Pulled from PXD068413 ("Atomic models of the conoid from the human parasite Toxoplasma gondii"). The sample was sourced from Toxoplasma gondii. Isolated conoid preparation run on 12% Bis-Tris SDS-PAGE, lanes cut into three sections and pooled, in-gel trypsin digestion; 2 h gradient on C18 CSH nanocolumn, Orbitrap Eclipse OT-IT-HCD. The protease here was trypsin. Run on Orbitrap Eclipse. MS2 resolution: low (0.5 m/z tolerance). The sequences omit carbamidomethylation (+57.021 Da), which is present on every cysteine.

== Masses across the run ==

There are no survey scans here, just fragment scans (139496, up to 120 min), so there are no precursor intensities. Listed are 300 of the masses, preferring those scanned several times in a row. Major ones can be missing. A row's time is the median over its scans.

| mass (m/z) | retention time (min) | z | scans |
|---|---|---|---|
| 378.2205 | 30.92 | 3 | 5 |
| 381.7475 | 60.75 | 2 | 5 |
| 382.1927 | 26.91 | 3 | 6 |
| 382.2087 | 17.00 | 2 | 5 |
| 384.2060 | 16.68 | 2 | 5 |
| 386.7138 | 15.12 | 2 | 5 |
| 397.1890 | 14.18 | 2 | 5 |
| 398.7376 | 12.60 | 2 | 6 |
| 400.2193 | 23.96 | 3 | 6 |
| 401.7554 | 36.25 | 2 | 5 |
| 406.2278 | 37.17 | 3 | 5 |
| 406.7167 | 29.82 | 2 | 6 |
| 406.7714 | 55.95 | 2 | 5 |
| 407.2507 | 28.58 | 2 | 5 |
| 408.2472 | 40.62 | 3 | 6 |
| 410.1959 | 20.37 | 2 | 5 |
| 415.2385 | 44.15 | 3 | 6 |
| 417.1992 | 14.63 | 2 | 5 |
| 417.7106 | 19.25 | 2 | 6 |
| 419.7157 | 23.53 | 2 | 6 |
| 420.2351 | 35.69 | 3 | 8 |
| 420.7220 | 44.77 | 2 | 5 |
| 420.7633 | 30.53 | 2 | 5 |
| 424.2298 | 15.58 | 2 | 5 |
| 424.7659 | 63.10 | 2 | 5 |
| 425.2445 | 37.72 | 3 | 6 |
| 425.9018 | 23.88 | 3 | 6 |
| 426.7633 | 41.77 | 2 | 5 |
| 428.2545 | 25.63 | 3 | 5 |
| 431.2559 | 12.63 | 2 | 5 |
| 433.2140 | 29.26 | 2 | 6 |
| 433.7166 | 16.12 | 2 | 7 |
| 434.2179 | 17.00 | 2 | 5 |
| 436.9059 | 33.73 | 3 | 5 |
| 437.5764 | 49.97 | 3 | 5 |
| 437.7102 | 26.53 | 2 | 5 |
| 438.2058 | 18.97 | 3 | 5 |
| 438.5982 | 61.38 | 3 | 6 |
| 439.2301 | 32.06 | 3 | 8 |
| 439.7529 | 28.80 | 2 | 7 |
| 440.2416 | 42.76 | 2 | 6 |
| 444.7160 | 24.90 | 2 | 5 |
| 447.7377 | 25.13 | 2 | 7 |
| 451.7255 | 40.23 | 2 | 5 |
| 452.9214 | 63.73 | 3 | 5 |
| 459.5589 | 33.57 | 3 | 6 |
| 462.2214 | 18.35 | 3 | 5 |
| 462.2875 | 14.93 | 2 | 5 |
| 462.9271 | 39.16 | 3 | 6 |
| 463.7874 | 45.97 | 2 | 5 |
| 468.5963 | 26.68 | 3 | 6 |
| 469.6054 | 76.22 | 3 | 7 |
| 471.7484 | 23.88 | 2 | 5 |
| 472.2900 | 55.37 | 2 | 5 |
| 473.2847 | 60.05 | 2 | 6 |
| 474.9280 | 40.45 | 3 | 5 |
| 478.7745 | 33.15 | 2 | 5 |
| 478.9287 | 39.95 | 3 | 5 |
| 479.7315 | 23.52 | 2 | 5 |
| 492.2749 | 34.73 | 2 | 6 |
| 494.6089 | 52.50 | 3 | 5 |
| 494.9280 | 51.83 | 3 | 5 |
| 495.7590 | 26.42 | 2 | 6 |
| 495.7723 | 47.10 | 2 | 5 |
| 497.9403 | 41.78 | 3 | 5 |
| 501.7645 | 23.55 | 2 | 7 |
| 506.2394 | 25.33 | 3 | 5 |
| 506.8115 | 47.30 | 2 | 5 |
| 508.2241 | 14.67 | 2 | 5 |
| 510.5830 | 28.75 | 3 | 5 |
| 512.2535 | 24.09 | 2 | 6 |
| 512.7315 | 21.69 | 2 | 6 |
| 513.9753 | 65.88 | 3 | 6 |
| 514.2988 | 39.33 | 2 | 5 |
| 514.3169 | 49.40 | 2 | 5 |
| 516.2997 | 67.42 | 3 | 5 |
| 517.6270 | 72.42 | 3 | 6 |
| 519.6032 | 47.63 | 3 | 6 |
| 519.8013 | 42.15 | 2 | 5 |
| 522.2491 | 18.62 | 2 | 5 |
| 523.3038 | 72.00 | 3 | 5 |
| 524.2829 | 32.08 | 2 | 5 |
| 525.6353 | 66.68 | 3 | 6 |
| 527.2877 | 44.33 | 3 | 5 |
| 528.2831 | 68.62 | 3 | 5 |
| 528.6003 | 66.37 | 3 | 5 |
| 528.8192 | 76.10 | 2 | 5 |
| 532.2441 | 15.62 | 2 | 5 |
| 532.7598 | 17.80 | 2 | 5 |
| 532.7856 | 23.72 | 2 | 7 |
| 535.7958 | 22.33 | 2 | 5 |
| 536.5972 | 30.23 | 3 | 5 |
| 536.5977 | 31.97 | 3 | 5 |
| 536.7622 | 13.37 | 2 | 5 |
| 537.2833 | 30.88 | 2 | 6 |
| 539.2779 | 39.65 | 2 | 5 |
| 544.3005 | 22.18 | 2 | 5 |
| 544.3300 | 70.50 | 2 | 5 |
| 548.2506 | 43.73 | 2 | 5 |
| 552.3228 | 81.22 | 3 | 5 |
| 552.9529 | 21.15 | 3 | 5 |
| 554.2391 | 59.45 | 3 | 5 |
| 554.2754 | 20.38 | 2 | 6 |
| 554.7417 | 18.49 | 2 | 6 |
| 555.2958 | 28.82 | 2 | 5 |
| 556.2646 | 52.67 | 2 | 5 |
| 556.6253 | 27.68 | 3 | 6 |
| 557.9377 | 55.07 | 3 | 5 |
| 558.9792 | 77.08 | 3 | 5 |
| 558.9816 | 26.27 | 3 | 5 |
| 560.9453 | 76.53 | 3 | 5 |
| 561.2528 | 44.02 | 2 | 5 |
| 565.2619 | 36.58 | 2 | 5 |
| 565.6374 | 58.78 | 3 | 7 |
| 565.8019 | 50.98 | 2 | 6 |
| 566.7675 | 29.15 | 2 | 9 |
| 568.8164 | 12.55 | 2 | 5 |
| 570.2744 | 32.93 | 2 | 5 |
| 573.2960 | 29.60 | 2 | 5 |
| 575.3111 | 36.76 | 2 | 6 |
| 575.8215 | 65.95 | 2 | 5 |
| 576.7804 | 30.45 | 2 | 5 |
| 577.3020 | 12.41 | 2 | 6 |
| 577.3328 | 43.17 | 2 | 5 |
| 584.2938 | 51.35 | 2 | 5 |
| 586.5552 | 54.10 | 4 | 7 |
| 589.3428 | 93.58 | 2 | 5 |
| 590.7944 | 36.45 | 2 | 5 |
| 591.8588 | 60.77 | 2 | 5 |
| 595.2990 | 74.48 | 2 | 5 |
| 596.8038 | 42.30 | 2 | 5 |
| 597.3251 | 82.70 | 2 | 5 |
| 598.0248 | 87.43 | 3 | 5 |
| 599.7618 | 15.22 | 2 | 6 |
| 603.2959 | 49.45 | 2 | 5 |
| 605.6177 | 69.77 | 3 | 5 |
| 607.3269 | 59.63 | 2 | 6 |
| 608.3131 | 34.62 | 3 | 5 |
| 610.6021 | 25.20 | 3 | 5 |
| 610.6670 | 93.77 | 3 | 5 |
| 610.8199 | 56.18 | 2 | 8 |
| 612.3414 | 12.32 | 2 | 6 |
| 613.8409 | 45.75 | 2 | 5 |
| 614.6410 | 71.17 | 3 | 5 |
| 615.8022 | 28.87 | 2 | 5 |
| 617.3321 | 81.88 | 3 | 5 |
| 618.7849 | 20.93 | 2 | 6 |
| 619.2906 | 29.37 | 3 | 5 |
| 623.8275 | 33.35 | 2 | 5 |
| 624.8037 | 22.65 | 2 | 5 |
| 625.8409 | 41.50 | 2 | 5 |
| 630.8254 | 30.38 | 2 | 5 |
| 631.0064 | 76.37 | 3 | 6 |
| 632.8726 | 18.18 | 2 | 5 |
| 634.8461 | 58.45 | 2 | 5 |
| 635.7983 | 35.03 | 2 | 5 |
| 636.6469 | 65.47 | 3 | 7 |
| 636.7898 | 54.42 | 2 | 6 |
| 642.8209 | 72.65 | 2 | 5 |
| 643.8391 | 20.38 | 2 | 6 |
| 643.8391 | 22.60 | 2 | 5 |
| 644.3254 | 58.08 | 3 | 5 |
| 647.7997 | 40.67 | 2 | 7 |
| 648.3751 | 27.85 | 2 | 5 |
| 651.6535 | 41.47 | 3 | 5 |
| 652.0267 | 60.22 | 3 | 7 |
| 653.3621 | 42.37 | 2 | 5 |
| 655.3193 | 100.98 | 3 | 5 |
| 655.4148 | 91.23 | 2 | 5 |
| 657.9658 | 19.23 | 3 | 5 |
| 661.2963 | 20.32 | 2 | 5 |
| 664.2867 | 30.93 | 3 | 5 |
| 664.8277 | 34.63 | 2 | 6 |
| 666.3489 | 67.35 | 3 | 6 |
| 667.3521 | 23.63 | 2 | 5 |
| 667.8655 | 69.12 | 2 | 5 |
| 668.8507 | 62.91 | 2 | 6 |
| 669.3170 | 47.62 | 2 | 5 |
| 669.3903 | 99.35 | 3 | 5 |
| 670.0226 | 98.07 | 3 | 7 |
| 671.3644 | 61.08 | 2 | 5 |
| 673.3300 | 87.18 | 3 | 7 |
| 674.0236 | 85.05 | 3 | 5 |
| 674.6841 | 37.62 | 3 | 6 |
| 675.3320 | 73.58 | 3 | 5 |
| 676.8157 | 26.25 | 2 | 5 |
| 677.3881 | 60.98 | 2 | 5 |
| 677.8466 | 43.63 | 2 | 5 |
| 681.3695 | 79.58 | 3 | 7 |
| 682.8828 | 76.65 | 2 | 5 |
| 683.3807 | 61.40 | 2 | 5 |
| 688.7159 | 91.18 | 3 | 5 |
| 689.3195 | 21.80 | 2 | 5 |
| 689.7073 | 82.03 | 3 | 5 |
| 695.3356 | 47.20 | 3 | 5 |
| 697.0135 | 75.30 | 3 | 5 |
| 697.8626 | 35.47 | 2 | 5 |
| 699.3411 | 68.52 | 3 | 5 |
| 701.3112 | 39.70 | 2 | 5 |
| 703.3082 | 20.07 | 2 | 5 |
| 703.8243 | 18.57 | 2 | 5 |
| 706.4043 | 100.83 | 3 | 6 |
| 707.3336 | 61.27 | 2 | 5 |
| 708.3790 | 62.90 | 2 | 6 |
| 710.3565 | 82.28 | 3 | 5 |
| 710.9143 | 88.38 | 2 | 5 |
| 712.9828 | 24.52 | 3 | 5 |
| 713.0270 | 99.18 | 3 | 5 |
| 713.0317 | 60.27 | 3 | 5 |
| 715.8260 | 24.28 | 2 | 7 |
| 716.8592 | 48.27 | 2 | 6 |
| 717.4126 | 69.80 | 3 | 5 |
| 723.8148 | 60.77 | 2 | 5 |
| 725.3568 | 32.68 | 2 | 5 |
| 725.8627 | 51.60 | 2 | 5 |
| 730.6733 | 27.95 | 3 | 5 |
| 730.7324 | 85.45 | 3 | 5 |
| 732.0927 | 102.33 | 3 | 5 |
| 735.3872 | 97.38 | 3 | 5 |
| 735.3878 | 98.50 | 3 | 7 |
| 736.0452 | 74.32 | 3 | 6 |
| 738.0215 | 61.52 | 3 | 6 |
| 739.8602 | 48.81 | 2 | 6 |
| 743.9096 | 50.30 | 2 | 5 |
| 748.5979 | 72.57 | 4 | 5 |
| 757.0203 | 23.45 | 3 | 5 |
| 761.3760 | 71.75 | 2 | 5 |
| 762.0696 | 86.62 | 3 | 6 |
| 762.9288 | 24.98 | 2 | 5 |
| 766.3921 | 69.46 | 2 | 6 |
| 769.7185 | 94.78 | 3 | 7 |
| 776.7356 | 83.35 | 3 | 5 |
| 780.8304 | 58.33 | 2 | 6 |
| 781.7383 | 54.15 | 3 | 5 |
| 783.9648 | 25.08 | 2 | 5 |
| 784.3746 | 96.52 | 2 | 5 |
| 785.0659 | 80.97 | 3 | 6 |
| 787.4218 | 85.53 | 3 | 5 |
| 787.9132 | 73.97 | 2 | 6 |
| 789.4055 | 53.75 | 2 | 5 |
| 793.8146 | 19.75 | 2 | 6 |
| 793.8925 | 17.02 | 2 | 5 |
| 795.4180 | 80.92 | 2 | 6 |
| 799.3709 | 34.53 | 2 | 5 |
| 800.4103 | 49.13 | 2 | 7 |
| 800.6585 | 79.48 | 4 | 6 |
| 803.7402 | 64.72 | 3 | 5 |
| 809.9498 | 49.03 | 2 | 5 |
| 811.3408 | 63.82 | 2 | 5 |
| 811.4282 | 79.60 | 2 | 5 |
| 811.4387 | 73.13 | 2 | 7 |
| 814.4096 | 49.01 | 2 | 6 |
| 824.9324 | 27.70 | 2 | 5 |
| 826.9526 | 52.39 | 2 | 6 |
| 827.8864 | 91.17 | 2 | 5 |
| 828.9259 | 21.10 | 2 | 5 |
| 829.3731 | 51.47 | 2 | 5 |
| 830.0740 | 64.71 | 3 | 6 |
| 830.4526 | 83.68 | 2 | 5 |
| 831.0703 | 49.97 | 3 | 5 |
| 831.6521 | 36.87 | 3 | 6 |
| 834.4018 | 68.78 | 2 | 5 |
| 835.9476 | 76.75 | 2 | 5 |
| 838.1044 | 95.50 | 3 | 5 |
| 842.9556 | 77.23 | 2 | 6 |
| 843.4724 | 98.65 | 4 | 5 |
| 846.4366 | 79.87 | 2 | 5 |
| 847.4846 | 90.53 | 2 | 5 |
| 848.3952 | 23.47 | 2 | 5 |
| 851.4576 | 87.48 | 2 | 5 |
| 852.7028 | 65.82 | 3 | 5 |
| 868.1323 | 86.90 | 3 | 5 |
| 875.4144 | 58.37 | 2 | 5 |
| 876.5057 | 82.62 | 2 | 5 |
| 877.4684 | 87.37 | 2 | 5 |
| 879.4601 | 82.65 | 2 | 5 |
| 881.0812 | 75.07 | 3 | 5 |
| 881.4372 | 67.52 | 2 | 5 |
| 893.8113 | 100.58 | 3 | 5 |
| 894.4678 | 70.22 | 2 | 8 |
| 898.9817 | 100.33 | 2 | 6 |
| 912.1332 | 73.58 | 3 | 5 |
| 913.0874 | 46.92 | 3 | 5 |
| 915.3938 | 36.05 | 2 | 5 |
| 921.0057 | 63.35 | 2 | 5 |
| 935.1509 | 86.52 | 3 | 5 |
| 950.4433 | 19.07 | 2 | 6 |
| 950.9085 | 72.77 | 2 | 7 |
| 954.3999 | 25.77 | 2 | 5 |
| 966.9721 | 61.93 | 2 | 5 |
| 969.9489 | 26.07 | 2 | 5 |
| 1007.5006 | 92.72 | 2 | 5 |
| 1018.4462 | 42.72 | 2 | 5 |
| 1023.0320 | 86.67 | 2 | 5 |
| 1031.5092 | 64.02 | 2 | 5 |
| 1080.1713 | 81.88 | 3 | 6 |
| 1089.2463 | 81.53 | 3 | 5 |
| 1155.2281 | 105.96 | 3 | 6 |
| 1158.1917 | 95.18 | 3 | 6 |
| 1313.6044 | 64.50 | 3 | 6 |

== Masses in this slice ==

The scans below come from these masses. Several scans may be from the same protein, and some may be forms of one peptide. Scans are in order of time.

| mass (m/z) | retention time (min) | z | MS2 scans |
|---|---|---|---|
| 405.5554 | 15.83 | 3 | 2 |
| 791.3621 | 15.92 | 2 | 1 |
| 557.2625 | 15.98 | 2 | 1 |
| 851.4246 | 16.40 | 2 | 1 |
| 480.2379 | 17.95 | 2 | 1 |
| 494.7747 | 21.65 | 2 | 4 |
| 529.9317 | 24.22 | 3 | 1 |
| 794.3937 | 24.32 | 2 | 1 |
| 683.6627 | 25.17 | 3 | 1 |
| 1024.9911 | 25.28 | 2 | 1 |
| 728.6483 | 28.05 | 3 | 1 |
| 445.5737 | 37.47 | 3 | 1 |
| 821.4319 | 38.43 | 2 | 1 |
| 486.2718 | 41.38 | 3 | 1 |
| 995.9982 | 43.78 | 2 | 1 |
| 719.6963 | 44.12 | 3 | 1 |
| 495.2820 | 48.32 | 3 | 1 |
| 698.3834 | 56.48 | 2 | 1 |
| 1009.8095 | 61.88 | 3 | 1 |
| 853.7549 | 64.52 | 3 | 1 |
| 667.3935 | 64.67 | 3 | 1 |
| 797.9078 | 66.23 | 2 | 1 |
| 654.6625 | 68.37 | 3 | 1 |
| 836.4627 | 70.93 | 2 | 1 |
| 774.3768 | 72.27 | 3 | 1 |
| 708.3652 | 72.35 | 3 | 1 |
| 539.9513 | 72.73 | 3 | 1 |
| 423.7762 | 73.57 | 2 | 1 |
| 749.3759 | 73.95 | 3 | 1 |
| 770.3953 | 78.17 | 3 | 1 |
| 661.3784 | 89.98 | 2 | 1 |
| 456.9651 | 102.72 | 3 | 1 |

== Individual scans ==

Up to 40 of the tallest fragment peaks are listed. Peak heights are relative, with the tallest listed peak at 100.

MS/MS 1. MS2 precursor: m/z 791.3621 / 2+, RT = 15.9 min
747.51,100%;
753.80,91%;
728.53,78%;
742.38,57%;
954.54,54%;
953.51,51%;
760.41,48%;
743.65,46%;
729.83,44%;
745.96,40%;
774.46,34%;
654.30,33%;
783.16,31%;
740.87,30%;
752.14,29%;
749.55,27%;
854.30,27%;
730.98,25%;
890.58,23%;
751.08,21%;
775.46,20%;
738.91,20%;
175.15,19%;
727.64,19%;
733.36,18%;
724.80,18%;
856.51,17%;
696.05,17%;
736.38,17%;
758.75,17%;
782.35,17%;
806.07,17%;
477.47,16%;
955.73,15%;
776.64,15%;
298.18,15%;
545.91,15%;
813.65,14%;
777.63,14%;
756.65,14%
Peptide call: EAEGEIPQSAHEER (confidence 0.90)
Protein: PP-loop family protein (TGME49_215100, S8EZD0)
Peaks accounted for:
y6+ 728.53
y8+ 953.51
b8+ 854.30
y1+ 175.15
y7+ 856.51
p-H2O++ 782.35
y8++ 477.47

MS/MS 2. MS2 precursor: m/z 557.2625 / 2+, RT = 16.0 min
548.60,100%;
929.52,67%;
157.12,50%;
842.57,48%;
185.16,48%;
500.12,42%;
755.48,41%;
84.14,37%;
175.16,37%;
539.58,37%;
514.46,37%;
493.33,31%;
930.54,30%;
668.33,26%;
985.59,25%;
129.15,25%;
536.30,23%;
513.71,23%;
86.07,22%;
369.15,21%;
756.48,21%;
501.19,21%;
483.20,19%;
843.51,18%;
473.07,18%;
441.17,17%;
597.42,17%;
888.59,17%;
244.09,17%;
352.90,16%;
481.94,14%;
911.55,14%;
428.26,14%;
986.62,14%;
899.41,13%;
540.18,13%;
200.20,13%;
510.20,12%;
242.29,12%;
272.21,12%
Peptide call: SPSSSASSFTR (confidence 0.99)
Protein: PP-loop family protein (TGME49_215100, S8EZD0)
Peaks accounted for:
p-H2O++ 548.60
y9+ 929.52
a2+ 157.12
y8+ 842.57
b2+ 185.16
y7+ 755.48
y1+ 175.16
y4-NH3+ 493.33
y9+ isotope 930.54
y6+ 668.33
y7+ isotope 756.48
y8+ isotope 843.51
y5+ 597.42
a3+ 244.09
y9-H2O+ or a10+ 911.55
b5-H2O+ 428.26
y4+ 510.20
b3+ 272.21

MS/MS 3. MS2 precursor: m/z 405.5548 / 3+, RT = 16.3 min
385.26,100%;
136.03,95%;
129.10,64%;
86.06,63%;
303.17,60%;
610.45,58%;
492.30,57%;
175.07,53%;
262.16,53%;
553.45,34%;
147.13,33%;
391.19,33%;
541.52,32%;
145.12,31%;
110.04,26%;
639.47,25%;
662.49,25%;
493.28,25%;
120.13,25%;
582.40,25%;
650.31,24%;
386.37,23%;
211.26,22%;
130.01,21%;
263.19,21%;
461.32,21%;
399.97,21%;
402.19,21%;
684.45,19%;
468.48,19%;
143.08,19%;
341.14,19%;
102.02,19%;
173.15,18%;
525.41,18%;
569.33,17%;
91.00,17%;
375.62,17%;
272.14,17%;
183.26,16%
Peptide call: RVEPAGLTESR (confidence 0.99)
Protein: Uncharacterized protein (TGRH88_074680, A0A7J6K331)
Peaks accounted for:
b3+ 385.26
a1+ 129.10
imm L/I 86.06
y5++ 303.17
b6+ 610.45
y4+ 492.30
y1+ 175.07
y2+ 262.16
b5+ 553.45
y3+ 391.19
y6+ 662.49
y4+ isotope 493.28
b3+ isotope 386.37
p-H2O+++ 399.97
b9-H2O++ 468.48

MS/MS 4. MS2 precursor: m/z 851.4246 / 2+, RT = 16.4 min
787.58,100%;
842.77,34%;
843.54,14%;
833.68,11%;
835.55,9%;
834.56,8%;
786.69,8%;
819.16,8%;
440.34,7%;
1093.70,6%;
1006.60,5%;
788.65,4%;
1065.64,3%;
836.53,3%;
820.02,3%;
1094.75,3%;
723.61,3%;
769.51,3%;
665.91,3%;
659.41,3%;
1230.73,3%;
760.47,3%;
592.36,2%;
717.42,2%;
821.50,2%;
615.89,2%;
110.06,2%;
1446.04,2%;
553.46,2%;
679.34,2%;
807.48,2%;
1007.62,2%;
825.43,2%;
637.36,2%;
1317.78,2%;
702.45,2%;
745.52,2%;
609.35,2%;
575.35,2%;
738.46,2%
Peptide call: QQGASHSGNPGQLPAPR (confidence 0.99)
Protein: Uncharacterized protein (TGRH88_074680, A0A7J6K331)
Peaks accounted for:
y16++ 787.58
p-H2O++ 842.77
y8+ 835.55
y4+ 440.34
y11+ 1093.70
y10+ 1006.60
y8+ isotope 836.53
y11+ isotope 1094.75
y15++ 723.61
y13++ 659.41
y12+ 1230.73
b6-NH3+ 592.36
y12++ 615.89
imm H 110.06
y5+ 553.46
b7-NH3+ 679.34
y10+ isotope 1007.62
b6+ 609.35
y7+ 738.46

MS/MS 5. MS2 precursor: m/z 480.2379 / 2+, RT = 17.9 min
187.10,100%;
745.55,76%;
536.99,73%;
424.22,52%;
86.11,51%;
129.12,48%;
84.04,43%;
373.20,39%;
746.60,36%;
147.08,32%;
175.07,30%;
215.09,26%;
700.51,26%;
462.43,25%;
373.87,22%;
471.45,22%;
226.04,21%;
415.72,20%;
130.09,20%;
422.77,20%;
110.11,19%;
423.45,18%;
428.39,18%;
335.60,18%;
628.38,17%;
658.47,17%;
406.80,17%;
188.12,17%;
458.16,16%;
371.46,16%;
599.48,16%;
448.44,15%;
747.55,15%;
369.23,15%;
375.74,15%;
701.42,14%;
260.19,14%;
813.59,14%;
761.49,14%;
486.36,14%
Peptide call: not identified

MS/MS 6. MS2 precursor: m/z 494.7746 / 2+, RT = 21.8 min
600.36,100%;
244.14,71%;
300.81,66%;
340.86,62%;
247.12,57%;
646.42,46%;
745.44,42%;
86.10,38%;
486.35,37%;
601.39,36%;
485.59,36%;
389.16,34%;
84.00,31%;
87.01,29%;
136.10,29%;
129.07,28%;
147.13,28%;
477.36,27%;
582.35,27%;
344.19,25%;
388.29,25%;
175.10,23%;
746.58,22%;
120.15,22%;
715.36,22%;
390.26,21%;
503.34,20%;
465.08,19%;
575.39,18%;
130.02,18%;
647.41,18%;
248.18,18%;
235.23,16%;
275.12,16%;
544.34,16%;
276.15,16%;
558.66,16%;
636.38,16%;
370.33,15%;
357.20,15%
Peptide call: AREEDLKK (confidence 0.85)
Peaks accounted for:
imm L/I 86.10
p-H2O++ 485.59
y1-H2O+ 129.07
y1+ 147.13
y3+ 388.29
y4+ 503.34
y2+ 275.12
y3-H2O+ 370.33
b3+ 357.20

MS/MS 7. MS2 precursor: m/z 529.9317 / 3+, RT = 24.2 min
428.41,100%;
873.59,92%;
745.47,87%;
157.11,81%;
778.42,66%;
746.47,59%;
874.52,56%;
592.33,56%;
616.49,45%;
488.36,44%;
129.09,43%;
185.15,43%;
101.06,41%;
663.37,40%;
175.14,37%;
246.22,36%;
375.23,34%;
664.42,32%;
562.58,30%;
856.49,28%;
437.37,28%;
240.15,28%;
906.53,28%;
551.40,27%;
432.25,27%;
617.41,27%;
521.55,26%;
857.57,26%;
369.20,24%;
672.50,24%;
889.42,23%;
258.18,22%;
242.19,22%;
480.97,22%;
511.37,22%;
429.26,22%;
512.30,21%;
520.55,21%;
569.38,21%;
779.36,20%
Peptide call: EKPLTIQDACQER (confidence 0.99)
Protein: Sulfite exporter TauE/SafE protein (TGME49_246178, S8EV39)
Peaks accounted for:
y1-H2O+ 157.11
y6+ 778.42
y4+ 592.33
y5+ 663.37
y1+ 175.14
b2-H2O+ 240.15
y7+ 906.53
b5-H2O+ 551.40
y3+ 432.25
y7-NH3+ 889.42
b2+ 258.18
b5+ 569.38
y6+ isotope 779.36

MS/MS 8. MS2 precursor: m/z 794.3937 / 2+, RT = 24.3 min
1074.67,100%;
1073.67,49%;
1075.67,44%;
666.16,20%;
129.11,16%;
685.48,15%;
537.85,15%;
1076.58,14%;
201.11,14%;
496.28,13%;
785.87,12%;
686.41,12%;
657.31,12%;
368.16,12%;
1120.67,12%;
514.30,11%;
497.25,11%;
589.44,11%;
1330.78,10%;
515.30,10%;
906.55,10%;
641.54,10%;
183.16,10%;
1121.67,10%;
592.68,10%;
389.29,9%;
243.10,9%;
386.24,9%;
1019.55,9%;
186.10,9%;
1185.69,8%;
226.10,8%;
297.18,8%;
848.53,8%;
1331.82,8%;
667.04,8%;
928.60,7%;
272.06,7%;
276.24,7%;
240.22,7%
Peptide call: EKPLTIQDACQER (confidence 0.90)
Protein: Sulfite exporter TauE/SafE protein (TGME49_246178, S8EV39)
Peaks accounted for:
y11++ 666.16
p-H2O++ 785.87
y9+ 1120.67
y11+ 1330.78
y7+ 906.55
y9+ isotope 1121.67
y8+ 1019.55
y11+ isotope 1331.82
b2-H2O+ 240.22

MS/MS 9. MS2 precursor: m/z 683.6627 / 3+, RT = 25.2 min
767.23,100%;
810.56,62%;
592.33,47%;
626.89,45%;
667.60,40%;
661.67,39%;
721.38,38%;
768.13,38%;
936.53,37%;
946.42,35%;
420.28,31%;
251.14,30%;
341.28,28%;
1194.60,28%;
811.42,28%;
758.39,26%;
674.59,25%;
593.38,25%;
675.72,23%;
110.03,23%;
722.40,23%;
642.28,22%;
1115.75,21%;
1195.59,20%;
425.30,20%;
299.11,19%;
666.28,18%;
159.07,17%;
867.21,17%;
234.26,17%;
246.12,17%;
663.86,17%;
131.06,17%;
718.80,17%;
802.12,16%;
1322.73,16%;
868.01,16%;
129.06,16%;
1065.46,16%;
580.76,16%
Peptide call: ASGTLSPLKEESQEGDSSAR (confidence 0.99)
Protein: PP-loop family protein (TGME49_215100, S8EZD0)
Peaks accounted for:
y14++ 767.23
y15++ 810.56
y6+ 592.33
y12++ 661.67
y7+ 721.38
y9+ 936.53
y18++ 946.42
y4+ 420.28
y11+ 1194.60
y7+ isotope 722.40
y11+ isotope 1195.59
y8++ 425.30
b4-H2O+ 299.11
b2+ 159.07
y16++ 867.21
y2+ 246.12
a2+ 131.06
y13++ 718.80
y12+ 1322.73
y10+ 1065.46

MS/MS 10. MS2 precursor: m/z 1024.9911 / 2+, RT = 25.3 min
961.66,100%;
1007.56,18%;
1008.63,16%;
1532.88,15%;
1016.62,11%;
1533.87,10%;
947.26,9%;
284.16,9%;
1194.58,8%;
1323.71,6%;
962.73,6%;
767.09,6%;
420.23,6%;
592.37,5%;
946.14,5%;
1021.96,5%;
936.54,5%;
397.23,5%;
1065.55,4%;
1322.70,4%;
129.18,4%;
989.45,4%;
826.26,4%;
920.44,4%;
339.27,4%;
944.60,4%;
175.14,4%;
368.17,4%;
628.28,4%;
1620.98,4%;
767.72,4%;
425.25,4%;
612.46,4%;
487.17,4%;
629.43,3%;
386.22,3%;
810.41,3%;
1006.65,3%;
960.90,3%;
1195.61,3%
Same neutral mass as scan 9, in a different charge state and at about the same time. The peaks in common include that scan's y6+, y9+, y10+, y11+, y12+, y14++, y15++ and y18++.
Peptide call: ASGTLSPLKEESQEGDSSAR (confidence 0.99)
Protein: PP-loop family protein (TGME49_215100, S8EZD0)
Peaks accounted for:
y14+ 1532.88
y14+ isotope 1533.87
y11+ 1194.58
y14++ 767.09
y4+ 420.23
y6+ 592.37
y18++ 946.14
y9+ 936.54
y10+ 1065.55
y12+ 1322.70
y1+ 175.14
y15++ 810.41
y11+ isotope 1195.61

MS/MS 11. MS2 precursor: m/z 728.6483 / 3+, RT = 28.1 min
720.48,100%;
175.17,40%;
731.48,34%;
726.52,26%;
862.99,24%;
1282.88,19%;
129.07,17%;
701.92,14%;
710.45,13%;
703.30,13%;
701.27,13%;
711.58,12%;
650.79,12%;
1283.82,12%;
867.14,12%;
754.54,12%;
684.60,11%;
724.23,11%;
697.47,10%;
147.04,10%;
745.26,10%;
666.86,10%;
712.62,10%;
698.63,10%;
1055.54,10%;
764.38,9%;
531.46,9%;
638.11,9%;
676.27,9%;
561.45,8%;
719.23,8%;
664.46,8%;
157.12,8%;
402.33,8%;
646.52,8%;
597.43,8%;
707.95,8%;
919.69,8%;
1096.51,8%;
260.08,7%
Peptide call: SSGDIGETEKTEGEGSDGSWR (confidence 0.90)
Protein: PP-loop family protein (TGME49_215100, S8EZD0)
Peaks accounted for:
y1+ 175.17
y16++ 862.99
b14-H2O++ 701.92
a2+ 147.04
y7+ 764.38
y10-H2O++ 531.46
y13++ or a8+ 719.23
y1-H2O+ or b2-H2O+ 157.12
y17++ 919.69

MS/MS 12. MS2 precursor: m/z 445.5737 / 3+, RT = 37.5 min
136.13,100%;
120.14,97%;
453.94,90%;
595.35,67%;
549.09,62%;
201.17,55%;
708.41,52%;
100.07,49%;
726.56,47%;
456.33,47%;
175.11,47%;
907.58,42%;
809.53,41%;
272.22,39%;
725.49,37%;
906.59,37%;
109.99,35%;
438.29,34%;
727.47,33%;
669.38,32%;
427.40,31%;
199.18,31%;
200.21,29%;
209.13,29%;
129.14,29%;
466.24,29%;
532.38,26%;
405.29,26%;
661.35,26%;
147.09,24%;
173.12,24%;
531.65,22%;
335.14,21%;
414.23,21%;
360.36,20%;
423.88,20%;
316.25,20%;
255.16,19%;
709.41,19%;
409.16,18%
Peptide call: LSDLPTLEGHPR (confidence 0.99)
Protein: PP-loop family protein (TGME49_215100, S8EZD0)
Peaks accounted for:
y8++ 453.94
y5+ 595.35
b2+ 201.17
y6+ 708.41
y1+ 175.11
y7+ 809.53
y2+ 272.22
y8+ 906.59
imm H 109.99
y4+ 466.24
b10++ 532.38
y7++ 405.29
a2+ 173.12
b3+ 316.25
y2-NH3+ 255.16
y6+ isotope 709.41
y3+ 409.16

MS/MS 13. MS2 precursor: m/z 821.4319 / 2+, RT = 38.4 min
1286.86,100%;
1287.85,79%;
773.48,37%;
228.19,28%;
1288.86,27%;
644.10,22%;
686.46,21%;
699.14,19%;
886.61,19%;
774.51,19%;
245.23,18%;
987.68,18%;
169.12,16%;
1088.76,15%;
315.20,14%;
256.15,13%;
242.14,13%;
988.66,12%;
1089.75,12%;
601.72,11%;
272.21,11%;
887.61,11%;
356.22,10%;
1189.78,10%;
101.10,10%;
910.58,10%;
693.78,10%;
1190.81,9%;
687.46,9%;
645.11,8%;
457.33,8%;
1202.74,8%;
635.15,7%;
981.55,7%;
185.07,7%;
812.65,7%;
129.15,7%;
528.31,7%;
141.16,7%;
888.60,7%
Peptide call: GGLQPTTTLSGTAGQPR (confidence 0.99)
Protein: Uncharacterized protein (TGRH88_074680, A0A7J6K331)
Peaks accounted for:
y13+ 1286.86
y13+ isotope 1287.85
y8+ 773.48
b3+ 228.19
y13++ 644.10
y7+ 686.46
y14-H2O++ 699.14
y9+ 886.61
y8+ isotope 774.51
y10+ 987.68
y11+ 1088.76
y10+ isotope 988.66
y11+ isotope 1089.75
y2+ 272.21
y9+ isotope 887.61
b4+ 356.22
y12+ 1189.78
y12+ isotope 1190.81
y7+ isotope 687.46
y4+ 457.33
y13-H2O++ 635.15
p-H2O++ 812.65
y5+ 528.31

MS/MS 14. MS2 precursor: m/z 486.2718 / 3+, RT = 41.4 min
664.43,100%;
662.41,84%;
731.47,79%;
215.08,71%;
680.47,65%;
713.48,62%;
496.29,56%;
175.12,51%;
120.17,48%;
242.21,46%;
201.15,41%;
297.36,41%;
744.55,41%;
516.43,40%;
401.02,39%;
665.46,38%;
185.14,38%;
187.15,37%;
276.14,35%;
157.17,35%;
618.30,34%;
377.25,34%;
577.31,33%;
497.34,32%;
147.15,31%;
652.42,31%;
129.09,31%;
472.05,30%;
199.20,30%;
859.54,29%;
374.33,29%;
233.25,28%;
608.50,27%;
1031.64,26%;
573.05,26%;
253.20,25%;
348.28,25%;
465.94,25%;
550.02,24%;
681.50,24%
Peptide call: LRPEPSLSSLTEK (confidence 0.99)
Protein: Uncharacterized protein (TGRH88_074680, A0A7J6K331)
Peaks accounted for:
y6+ 664.43
b6+ 680.47
b4+ 496.29
a2+ 242.21
b5++ 297.36
y6+ isotope 665.46
y2+ 276.14
y3+ 377.25
y5+ 577.31
y1+ 147.15
y1-H2O+ 129.09
b2-NH3+ 253.20
b6+ isotope 681.50

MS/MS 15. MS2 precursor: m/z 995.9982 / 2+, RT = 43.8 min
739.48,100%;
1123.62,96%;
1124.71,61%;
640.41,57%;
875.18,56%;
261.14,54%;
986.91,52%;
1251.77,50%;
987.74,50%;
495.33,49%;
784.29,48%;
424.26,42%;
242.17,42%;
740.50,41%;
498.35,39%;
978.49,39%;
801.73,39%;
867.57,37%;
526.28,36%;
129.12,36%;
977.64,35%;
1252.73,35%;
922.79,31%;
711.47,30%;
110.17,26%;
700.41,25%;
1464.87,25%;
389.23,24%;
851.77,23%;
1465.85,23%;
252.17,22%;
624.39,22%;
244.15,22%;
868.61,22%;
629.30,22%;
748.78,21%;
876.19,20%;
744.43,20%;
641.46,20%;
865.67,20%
Peptide call: LQFHNVKPECLEAYNK picked at isotope +1 (confidence 0.90)
Peaks accounted for:
b6+ 739.48
y9+ 1123.62
y9+ isotope 1124.71
b5+ 640.41
y14++ 875.18
y2+ 261.14
p-H2O++ 986.91
y10+ 1251.77
y4+ 495.33
y3+ 424.26
b2+ 242.17
b6+ isotope 740.50
a4+ 498.35
y13++ 801.73
b7+ 867.57
b4+ 526.28
y1-H2O+ 129.12
y10+ isotope 1252.73
b15++ 922.79
a6+ 711.47
imm H 110.17
y12+ 1464.87
b3+ 389.23
y12+ isotope 1465.85
y5+ 624.39
y2-NH3+ 244.15
b7+ isotope 868.61
b12++ 748.78
b5+ isotope 641.46
b14++ 865.67

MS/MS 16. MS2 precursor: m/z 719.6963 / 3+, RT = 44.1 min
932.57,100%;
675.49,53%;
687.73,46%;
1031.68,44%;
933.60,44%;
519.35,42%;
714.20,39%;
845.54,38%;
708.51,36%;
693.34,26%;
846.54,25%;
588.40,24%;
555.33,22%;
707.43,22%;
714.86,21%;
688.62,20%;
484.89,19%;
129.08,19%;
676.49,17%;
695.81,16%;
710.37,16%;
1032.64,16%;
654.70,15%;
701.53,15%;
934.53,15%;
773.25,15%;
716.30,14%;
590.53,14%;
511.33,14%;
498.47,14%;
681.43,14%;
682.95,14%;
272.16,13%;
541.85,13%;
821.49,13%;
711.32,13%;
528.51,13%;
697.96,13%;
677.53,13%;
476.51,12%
Peptide call: GAHITNLGGM(+15.99)SAVSGLSSQTPR (confidence 0.99)
Protein: PP-loop family protein (TGME49_215100, S8EZD0)
Peaks accounted for:
y9+ 932.57
y6+ 675.49
y10+ 1031.68
y9+ isotope 933.60
b11-H2O++ 519.35
y8+ 845.54
y8+ isotope 846.54
y5+ 588.40
b7+ 707.43
b10++ 484.89
b2+ 129.08
y6+ isotope 676.49
y10+ isotope 1032.64
y2+ 272.16
b9+ 821.49
b11++ 528.51

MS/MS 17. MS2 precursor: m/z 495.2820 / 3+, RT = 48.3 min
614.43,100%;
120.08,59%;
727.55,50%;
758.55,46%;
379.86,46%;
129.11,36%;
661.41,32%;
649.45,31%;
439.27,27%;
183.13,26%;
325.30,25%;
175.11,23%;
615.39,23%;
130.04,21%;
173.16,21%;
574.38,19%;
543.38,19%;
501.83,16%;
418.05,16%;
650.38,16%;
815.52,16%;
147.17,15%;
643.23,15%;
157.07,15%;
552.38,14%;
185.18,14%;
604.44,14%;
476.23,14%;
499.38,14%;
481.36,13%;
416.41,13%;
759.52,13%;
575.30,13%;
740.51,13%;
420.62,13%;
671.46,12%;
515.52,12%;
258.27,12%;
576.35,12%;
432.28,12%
Peptide call: no reliable match

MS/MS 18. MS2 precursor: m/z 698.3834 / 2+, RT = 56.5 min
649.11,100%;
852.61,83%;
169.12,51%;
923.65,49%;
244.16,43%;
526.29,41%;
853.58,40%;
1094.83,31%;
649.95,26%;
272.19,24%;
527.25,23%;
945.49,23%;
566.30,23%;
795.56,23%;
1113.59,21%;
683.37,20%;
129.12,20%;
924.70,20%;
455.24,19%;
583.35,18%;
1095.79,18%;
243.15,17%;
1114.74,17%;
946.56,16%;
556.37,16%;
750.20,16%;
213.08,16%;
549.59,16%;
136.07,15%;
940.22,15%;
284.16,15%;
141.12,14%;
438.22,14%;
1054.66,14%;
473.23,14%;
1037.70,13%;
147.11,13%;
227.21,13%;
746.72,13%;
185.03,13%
Peptide call: ETAGNAGVPLTLPR (confidence 0.99)
Protein: PP-loop family protein (TGME49_215100, S8EZD0)
Peaks accounted for:
y8+ 852.61
y9+ 923.65
b6-H2O+ 526.29
y8+ isotope 853.58
y11+ 1094.83
y2+ 272.19
y7+ 795.56
b8-NH3+ 683.37
y9+ isotope 924.70
b5-H2O+ 455.24
b7-H2O+ 583.35
y11+ isotope 1095.79
b2-H2O+ 213.08
b3-H2O+ 284.16
b5+ 473.23
y10+ 1037.70

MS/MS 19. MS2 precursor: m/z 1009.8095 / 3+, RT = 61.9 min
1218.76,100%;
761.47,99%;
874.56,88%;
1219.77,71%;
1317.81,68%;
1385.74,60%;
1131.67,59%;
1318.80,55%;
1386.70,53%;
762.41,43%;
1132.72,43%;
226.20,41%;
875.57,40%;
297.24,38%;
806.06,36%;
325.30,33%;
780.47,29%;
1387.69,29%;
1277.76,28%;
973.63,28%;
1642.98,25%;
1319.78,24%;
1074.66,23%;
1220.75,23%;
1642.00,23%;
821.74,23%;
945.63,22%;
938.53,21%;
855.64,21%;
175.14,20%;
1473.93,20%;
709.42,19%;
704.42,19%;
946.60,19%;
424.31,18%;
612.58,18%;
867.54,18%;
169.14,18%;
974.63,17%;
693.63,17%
Peptide call: VHADTGQASATDCAPAGVVSGTVLGEEEAAR picked at isotope +1 (confidence 0.99)
Protein: PP-loop family protein (TGME49_215100, S8EZD0)
Peaks accounted for:
y12+ 1218.76
y7+ 761.47
y8+ 874.56
y12+ isotope 1219.77
y13+ 1317.81
b14+ 1385.74
y11+ 1131.67
y13+ isotope 1318.80
b14+ isotope 1386.70
y7+ isotope 762.41
y11+ isotope 1132.72
y8+ isotope 875.57
b17++ 806.06
b8+ 780.47
y9+ 973.63
y17+ isotope 1642.98
y10+ 1074.66
y17+ 1642.00
y17++ 821.74
b10+ 938.53
b18++ 855.64
y1+ 175.14
y15+ 1473.93
b7+ 709.42
y6+ 704.42
b9+ 867.54
y9+ isotope 974.63
b14++ 693.63

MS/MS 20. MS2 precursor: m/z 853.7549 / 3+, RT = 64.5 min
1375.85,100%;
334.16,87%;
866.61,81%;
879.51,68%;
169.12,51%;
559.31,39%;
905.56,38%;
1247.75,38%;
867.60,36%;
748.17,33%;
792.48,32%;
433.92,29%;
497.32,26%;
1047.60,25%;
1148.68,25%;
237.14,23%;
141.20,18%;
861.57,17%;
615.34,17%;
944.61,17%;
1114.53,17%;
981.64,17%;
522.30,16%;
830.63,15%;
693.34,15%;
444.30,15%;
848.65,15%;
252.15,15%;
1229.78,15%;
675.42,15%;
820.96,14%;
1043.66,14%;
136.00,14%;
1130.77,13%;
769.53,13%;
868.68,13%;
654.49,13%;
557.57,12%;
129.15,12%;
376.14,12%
Peptide call: DDTSKQPTAVAYATEDPPLPSEVK (confidence 0.90)
Protein: Transmembrane protein (TGME49_293430, A0A125YHH8)
Peaks accounted for:
y8+ 866.61
y5+ 559.31
y8+ isotope 867.60
y8++ 433.92
b22-H2O++ 1148.68
b9+ or b18++ 944.61
b11+ or y21++ 1114.53
y9+ 981.64
b10++ 522.30
y4-H2O+ 444.30
y8-H2O+ 848.65
b6+ 675.42
b10+ 1043.66
imm Y 136.00
y7+ 769.53
y6-H2O+ 654.49
y1-H2O+ 129.15

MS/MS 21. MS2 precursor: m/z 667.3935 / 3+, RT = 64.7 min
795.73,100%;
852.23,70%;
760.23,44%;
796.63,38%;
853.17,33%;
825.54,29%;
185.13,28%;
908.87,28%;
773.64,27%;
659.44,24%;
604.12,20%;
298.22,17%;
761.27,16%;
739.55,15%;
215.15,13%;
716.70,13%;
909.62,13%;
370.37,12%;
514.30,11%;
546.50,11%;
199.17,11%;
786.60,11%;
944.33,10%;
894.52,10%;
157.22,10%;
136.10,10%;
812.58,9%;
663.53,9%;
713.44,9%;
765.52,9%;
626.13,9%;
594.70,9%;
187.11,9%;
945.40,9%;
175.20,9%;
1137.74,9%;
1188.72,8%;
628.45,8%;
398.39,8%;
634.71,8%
Peptide call: LALLASSRPPPASPVSPLAR (confidence 0.99)
Protein: PP-loop family protein (TGME49_215100, S8EZD0)
Peaks accounted for:
y16++ 795.73
y17++ 852.23
y15++ 760.23
b2+ 185.13
y18++ 908.87
b3+ 298.22
y7+ 739.55
y14++ 716.70
y7++ 370.37
y11++ 546.50
y16-H2O++ 786.60
y19++ 944.33
a2+ or y1-H2O+ 157.22
b8+ 812.58
y12++ 594.70
y1+ 175.20
y12+ 1188.72
a7+ 628.45

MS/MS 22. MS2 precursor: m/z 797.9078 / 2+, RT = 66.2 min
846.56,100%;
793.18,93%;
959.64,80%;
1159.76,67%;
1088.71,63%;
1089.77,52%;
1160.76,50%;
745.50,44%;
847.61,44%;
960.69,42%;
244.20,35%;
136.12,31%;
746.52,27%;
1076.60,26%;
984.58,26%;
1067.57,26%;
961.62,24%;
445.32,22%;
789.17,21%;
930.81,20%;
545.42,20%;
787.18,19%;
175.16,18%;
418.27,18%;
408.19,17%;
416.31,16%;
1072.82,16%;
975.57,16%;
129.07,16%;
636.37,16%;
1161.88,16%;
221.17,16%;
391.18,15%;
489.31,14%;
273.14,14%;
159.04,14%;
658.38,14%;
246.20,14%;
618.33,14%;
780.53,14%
Peptide call: YGSGAAELTSIEAVAR (confidence 0.99)
Protein: Transmembrane protein (TGME49_293430, A0A125YHH8)
Peaks accounted for:
y8+ 846.56
y9+ 959.64
y11+ 1159.76
y10+ 1088.71
y10+ isotope 1089.77
y11+ isotope 1160.76
y7+ 745.50
y8+ isotope 847.61
y9+ isotope 960.69
y7+ isotope 746.52
p-H2O++ 789.17
y5+ 545.42
y1+ 175.16
b5-H2O+ 418.27
a5+ 408.19
y4+ 416.31
b7+ 636.37
b2+ 221.17
b6-H2O+ 489.31
y6+ 658.38
y2+ 246.20
b7-H2O+ 618.33

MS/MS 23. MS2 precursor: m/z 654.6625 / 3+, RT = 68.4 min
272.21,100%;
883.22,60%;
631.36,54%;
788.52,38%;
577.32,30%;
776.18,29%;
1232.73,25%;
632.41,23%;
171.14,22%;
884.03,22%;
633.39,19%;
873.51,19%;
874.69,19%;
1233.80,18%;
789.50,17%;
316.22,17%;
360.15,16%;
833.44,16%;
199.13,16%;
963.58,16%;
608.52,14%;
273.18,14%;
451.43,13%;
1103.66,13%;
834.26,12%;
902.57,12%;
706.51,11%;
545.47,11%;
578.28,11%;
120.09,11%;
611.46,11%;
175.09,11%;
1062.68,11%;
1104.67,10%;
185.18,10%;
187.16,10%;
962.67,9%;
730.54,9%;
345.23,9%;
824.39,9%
Peptide call: RVFSSPNLSDEVPFDPR (confidence 0.99)
Protein: PP-loop family protein (TGME49_215100, S8EZD0)
Peaks accounted for:
y2+ 272.21
y5+ 631.36
b14++ or b7+ 788.52
b5+ 577.32
b11+ 1232.73
y5+ isotope 632.41
b11+ isotope 1233.80
y5++ 316.22
b8++ 451.43
b10+ 1103.66
b5+ isotope 578.28
imm F 120.09
y1+ 175.09
b10+ isotope 1104.67
y6+ 730.54

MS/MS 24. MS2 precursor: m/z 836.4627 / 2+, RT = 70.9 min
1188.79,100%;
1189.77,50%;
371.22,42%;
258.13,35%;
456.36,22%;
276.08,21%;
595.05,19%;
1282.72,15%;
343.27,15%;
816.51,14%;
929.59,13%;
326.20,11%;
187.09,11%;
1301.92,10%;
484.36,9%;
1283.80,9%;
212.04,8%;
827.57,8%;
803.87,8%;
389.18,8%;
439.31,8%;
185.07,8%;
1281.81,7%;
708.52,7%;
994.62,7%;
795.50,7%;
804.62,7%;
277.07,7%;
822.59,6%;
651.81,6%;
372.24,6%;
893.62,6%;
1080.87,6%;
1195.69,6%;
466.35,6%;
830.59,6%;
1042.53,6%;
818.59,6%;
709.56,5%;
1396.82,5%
Peptide call: GEALLPSSSAESAVILK (confidence 0.90)
Protein: Sulfite exporter TauE/SafE protein (TGME49_246178, S8EV39)
Peaks accounted for:
y12+ 1188.79
y12+ isotope 1189.77
b4+ 371.22
b3+ 258.13
a5+ 456.36
y12++ 595.05
a4+ 343.27
b2+ 187.09
y13+ 1301.92
b5+ 484.36
p-H2O++ 827.57
b14-H2O+ 1281.81
b4+ isotope 372.24
b5-H2O+ 466.35
y8+ 830.59
b11+ 1042.53
y14-H2O+ 1396.82

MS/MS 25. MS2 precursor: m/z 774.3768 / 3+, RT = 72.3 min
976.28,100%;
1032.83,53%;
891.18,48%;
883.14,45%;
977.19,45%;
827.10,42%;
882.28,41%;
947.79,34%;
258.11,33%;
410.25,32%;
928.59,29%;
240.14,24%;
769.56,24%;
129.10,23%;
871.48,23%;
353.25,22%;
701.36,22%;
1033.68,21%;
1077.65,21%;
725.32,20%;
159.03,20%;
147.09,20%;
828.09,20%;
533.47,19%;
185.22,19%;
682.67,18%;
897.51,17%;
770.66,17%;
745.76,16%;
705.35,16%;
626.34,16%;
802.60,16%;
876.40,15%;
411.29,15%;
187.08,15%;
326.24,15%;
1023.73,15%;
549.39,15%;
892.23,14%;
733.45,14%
Peptide call: EQLGIQDEDVEHGGLGWVSPR (confidence 0.99)
Protein: Sulfite exporter TauE/SafE protein (TGME49_246178, S8EV39)
Peaks accounted for:
y18++ 976.28
y19++ 1032.83
y16++ 891.18
y15++ 827.10
y17++ 947.79
b2+ 258.11
b4-H2O+ 410.25
y9+ 928.59
b2-H2O+ 240.14
y14++ 769.56
y8+ 871.48
b3-H2O+ 353.25
y6+ 701.36
imm W 159.03
y10++ 533.47
y19-H2O++ 1023.73

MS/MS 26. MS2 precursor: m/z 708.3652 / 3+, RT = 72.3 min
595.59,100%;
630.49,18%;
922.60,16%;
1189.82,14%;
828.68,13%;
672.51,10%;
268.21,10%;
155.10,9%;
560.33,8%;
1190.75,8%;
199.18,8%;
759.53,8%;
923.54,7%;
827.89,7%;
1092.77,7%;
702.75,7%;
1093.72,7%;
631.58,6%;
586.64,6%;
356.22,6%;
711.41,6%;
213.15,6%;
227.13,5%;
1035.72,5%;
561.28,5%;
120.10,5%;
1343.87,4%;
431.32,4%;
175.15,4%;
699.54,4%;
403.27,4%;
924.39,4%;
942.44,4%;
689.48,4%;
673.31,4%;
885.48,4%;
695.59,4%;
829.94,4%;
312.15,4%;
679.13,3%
Peptide call: QGGLLPDVPLDETVEPCRK (confidence 0.90)
Protein: Transmembrane protein (TGME49_293430, A0A125YHH8)
Peaks accounted for:
y11++ 672.51
y4+ 560.33
y14++ 827.89
b4+ 356.22
y5+ 689.48

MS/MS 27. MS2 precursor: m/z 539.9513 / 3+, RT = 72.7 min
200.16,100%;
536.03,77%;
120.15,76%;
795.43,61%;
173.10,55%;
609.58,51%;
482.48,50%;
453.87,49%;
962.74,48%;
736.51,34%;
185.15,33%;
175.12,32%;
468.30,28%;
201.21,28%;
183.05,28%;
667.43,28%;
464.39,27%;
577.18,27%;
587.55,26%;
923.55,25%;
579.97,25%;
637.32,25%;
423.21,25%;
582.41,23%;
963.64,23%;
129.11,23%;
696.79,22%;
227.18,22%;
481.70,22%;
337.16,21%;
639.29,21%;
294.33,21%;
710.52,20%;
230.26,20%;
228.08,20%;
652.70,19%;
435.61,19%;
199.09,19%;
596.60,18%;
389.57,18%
Peptide call: EASLFFQQELLHR (confidence 0.99)
Protein: PP-loop family protein (TGME49_215100, S8EZD0)
Peaks accounted for:
y8++ 536.03
imm F 120.15
y6+ 795.43
a2+ 173.10
y9++ 609.58
y1+ 175.12
b2-H2O+ 183.05
y5+ 667.43
y7+ 923.55

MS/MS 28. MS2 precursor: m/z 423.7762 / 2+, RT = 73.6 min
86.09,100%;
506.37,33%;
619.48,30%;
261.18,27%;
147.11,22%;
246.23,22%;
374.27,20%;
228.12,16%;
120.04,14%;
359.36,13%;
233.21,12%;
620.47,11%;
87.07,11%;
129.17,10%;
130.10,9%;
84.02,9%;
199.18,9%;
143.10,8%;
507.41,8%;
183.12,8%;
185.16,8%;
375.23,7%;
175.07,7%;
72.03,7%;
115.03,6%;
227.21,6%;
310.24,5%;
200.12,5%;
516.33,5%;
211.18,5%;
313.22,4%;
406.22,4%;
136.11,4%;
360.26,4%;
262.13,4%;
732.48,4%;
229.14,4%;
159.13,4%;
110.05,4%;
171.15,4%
Peptide call: GGLLFLVK (confidence 0.95)
Protein: PP-loop family protein (TGME49_215100, S8EZD0)
Peaks accounted for:
imm L/I 86.09
y4+ 506.37
y5+ 619.48
y1+ 147.11
y2+ 246.23
b3+ 228.12
imm F 120.04
y3+ 359.36
y5+ isotope 620.47
y1-H2O+ 129.17
y4+ isotope 507.41
imm V 72.03
b2+ 115.03
y5++ 310.24
b3-NH3+ 211.18
a4+ 313.22
y3+ isotope 360.26
y6+ 732.48

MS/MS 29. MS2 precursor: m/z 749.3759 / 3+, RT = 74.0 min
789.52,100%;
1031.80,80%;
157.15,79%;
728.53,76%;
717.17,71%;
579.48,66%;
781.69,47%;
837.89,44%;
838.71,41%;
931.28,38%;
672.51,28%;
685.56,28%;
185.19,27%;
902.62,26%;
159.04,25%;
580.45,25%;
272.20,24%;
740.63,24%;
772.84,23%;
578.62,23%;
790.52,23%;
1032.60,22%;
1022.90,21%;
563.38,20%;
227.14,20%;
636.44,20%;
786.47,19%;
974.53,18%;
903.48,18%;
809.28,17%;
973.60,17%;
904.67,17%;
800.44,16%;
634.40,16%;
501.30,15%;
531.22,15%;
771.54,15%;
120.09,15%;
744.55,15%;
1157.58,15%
Peptide call: ALGGSWLEDETNALPEKYPR (confidence 0.99)
Protein: PP-loop family protein (TGME49_215100, S8EZD0)
Peaks accounted for:
y6+ 789.52
y18++ 1031.80
a2+ or y1-H2O+ 157.15
y12++ 717.17
y13++ 781.69
y14++ 837.89
y15++ 931.28
b7+ 685.56
b2+ 185.19
y7+ 902.62
imm W 159.04
y2+ 272.20
y6+ isotope 790.52
y4+ 563.38
a8+ 786.47
y16++ 974.53
y7+ isotope 903.48
y8+ 973.60
y6-H2O+ 771.54

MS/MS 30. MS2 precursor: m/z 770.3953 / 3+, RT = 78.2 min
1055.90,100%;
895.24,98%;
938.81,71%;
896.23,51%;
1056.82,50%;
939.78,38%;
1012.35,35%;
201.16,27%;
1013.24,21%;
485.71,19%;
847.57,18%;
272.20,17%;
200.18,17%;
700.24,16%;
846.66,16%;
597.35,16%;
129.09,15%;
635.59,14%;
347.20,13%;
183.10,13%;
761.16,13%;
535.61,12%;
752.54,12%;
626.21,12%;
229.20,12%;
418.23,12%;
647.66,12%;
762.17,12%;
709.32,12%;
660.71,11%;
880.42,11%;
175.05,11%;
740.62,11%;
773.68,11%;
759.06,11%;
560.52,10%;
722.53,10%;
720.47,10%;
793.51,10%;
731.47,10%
Peptide call: AQSFSPFFQSLVPSSRPSSPR (confidence 0.99)
Protein: PP-loop family protein (TGME49_215100, S8EZD0)
Peaks accounted for:
y19++ 1055.90
y16++ 895.24
y17++ 938.81
y18++ 1012.35
y9++ 485.71
y2+ 272.20
b2+ 200.18
y15++ 846.66
y16+++ 597.35
y12++ 635.59
b2-NH3+ 183.10
y10++ 535.61
y17+++ or y12-H2O++ 626.21
y1+ 175.05

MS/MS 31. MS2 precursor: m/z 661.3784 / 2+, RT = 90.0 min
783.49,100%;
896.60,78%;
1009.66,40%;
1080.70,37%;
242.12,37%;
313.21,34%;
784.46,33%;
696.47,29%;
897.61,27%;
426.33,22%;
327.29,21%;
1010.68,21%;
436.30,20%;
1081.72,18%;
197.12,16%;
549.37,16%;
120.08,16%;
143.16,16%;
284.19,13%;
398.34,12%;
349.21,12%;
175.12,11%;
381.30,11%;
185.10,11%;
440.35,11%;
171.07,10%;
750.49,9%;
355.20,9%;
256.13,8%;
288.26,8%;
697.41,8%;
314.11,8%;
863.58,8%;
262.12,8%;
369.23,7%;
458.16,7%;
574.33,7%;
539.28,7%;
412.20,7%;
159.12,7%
Peptide call: AAVALLSFLSSSR (confidence 0.99)
Protein: PP-loop family protein (TGME49_215100, S8EZD0)
Peaks accounted for:
y7+ 783.49
y8+ 896.60
y9+ 1009.66
y10+ 1080.70
b3+ 242.12
b4+ 313.21
y7+ isotope 784.46
y6+ 696.47
y8+ isotope 897.61
b5+ 426.33
y9+ isotope 1010.68
y4+ 436.30
y10+ isotope 1081.72
y5+ 549.37
imm F 120.08
b2+ 143.16
a5+ 398.34
y3+ 349.21
y1+ 175.12
y6+ isotope 697.41
y2+ 262.12
b6+ 539.28

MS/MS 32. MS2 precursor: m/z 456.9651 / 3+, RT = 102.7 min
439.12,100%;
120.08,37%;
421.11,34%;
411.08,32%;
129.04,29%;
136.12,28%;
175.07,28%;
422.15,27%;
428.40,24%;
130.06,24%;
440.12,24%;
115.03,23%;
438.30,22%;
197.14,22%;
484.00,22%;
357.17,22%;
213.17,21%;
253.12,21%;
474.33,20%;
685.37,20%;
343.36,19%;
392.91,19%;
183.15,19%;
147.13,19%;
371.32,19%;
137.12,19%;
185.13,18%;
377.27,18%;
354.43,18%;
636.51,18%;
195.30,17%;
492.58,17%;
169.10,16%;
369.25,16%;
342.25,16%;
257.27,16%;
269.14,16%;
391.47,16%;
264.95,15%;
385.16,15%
Peptide call: unidentified

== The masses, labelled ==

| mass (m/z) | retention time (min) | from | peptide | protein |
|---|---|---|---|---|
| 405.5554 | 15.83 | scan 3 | RVEPAGLTESR | Uncharacterized protein (A0A7J6K331) |
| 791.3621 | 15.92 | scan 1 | EAEGEIPQSAHEER | PP-loop family protein (S8EZD0) |
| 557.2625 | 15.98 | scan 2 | SPSSSASSFTR | PP-loop family protein (S8EZD0) |
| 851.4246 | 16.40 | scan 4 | QQGASHSGNPGQLPAPR | Uncharacterized protein (A0A7J6K331) |
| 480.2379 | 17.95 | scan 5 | not assigned | - |
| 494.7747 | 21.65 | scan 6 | AREEDLKK | - |
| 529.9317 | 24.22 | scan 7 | EKPLTIQDACQER | Sulfite exporter TauE/SafE protein (S8EV39) |
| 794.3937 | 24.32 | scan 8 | EKPLTIQDACQER | Sulfite exporter TauE/SafE protein (S8EV39) |
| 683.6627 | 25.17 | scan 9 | ASGTLSPLKEESQEGDSSAR | PP-loop family protein (S8EZD0) |
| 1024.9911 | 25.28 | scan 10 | ASGTLSPLKEESQEGDSSAR | PP-loop family protein (S8EZD0) |
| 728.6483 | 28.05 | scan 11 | SSGDIGETEKTEGEGSDGSWR | PP-loop family protein (S8EZD0) |
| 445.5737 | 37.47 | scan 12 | LSDLPTLEGHPR | PP-loop family protein (S8EZD0) |
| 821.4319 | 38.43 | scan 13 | GGLQPTTTLSGTAGQPR | Uncharacterized protein (A0A7J6K331) |
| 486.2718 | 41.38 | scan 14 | LRPEPSLSSLTEK | Uncharacterized protein (A0A7J6K331) |
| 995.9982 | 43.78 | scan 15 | LQFHNVKPECLEAYNK picked at isotope +1 | - |
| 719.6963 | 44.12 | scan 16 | GAHITNLGGM(+15.99)SAVSGLSSQTPR | PP-loop family protein (S8EZD0) |
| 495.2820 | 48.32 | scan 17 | not assigned | - |
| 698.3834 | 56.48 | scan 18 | ETAGNAGVPLTLPR | PP-loop family protein (S8EZD0) |
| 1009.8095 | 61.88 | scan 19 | VHADTGQASATDCAPAGVVSGTVLGEEEAAR picked at isotope +1 | PP-loop family protein (S8EZD0) |
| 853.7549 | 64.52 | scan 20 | DDTSKQPTAVAYATEDPPLPSEVK | Transmembrane protein (A0A125YHH8) |
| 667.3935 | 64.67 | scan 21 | LALLASSRPPPASPVSPLAR | PP-loop family protein (S8EZD0) |
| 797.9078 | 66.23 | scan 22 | YGSGAAELTSIEAVAR | Transmembrane protein (A0A125YHH8) |
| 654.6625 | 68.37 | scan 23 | RVFSSPNLSDEVPFDPR | PP-loop family protein (S8EZD0) |
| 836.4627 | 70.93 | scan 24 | GEALLPSSSAESAVILK | Sulfite exporter TauE/SafE protein (S8EV39) |
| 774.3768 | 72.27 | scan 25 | EQLGIQDEDVEHGGLGWVSPR | Sulfite exporter TauE/SafE protein (S8EV39) |
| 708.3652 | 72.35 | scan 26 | QGGLLPDVPLDETVEPCRK | Transmembrane protein (A0A125YHH8) |
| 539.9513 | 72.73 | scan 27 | EASLFFQQELLHR | PP-loop family protein (S8EZD0) |
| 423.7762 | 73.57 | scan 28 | GGLLFLVK | PP-loop family protein (S8EZD0) |
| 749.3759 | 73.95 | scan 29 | ALGGSWLEDETNALPEKYPR | PP-loop family protein (S8EZD0) |
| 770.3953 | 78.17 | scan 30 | AQSFSPFFQSLVPSSRPSSPR | PP-loop family protein (S8EZD0) |
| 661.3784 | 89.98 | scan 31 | AAVALLSFLSSSR | PP-loop family protein (S8EZD0) |
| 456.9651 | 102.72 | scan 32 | not assigned | - |

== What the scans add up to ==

- Scans 1, 2, 9, 10, 11, 12, 16, 18, 19, 21, 23, 27, 28, 29, 30 and 31: 15 peptides of PP-loop family protein (TGME49_215100, S8EZD0). These scans cover residues 407-423, 568-579, 681-701, 717-727, 1065-1078, 1285-1298, 1507-1519, 1626-1645, 1650-1701, 1763-1784, 1805-1824, 2159-2171, 2333-2352 and 2403-2410 of its 2415 residues.
- Scans 3, 4, 13 and 14: 4 peptides of Uncharacterized protein (TGRH88_074680, A0A7J6K331). These scans cover residues 128-161 and 296-319 of its 442 residues.
- Scans 7, 8, 24 and 25: 3 peptides of Sulfite exporter TauE/SafE protein (TGME49_246178, S8EV39). These scans cover residues 113-129, 206-226 and 360-372 of its 380 residues.
- Scans 20, 22 and 26: 3 peptides of Transmembrane protein (TGME49_293430, A0A125YHH8). These scans cover residues 43-66 and 210-244 of its 411 residues.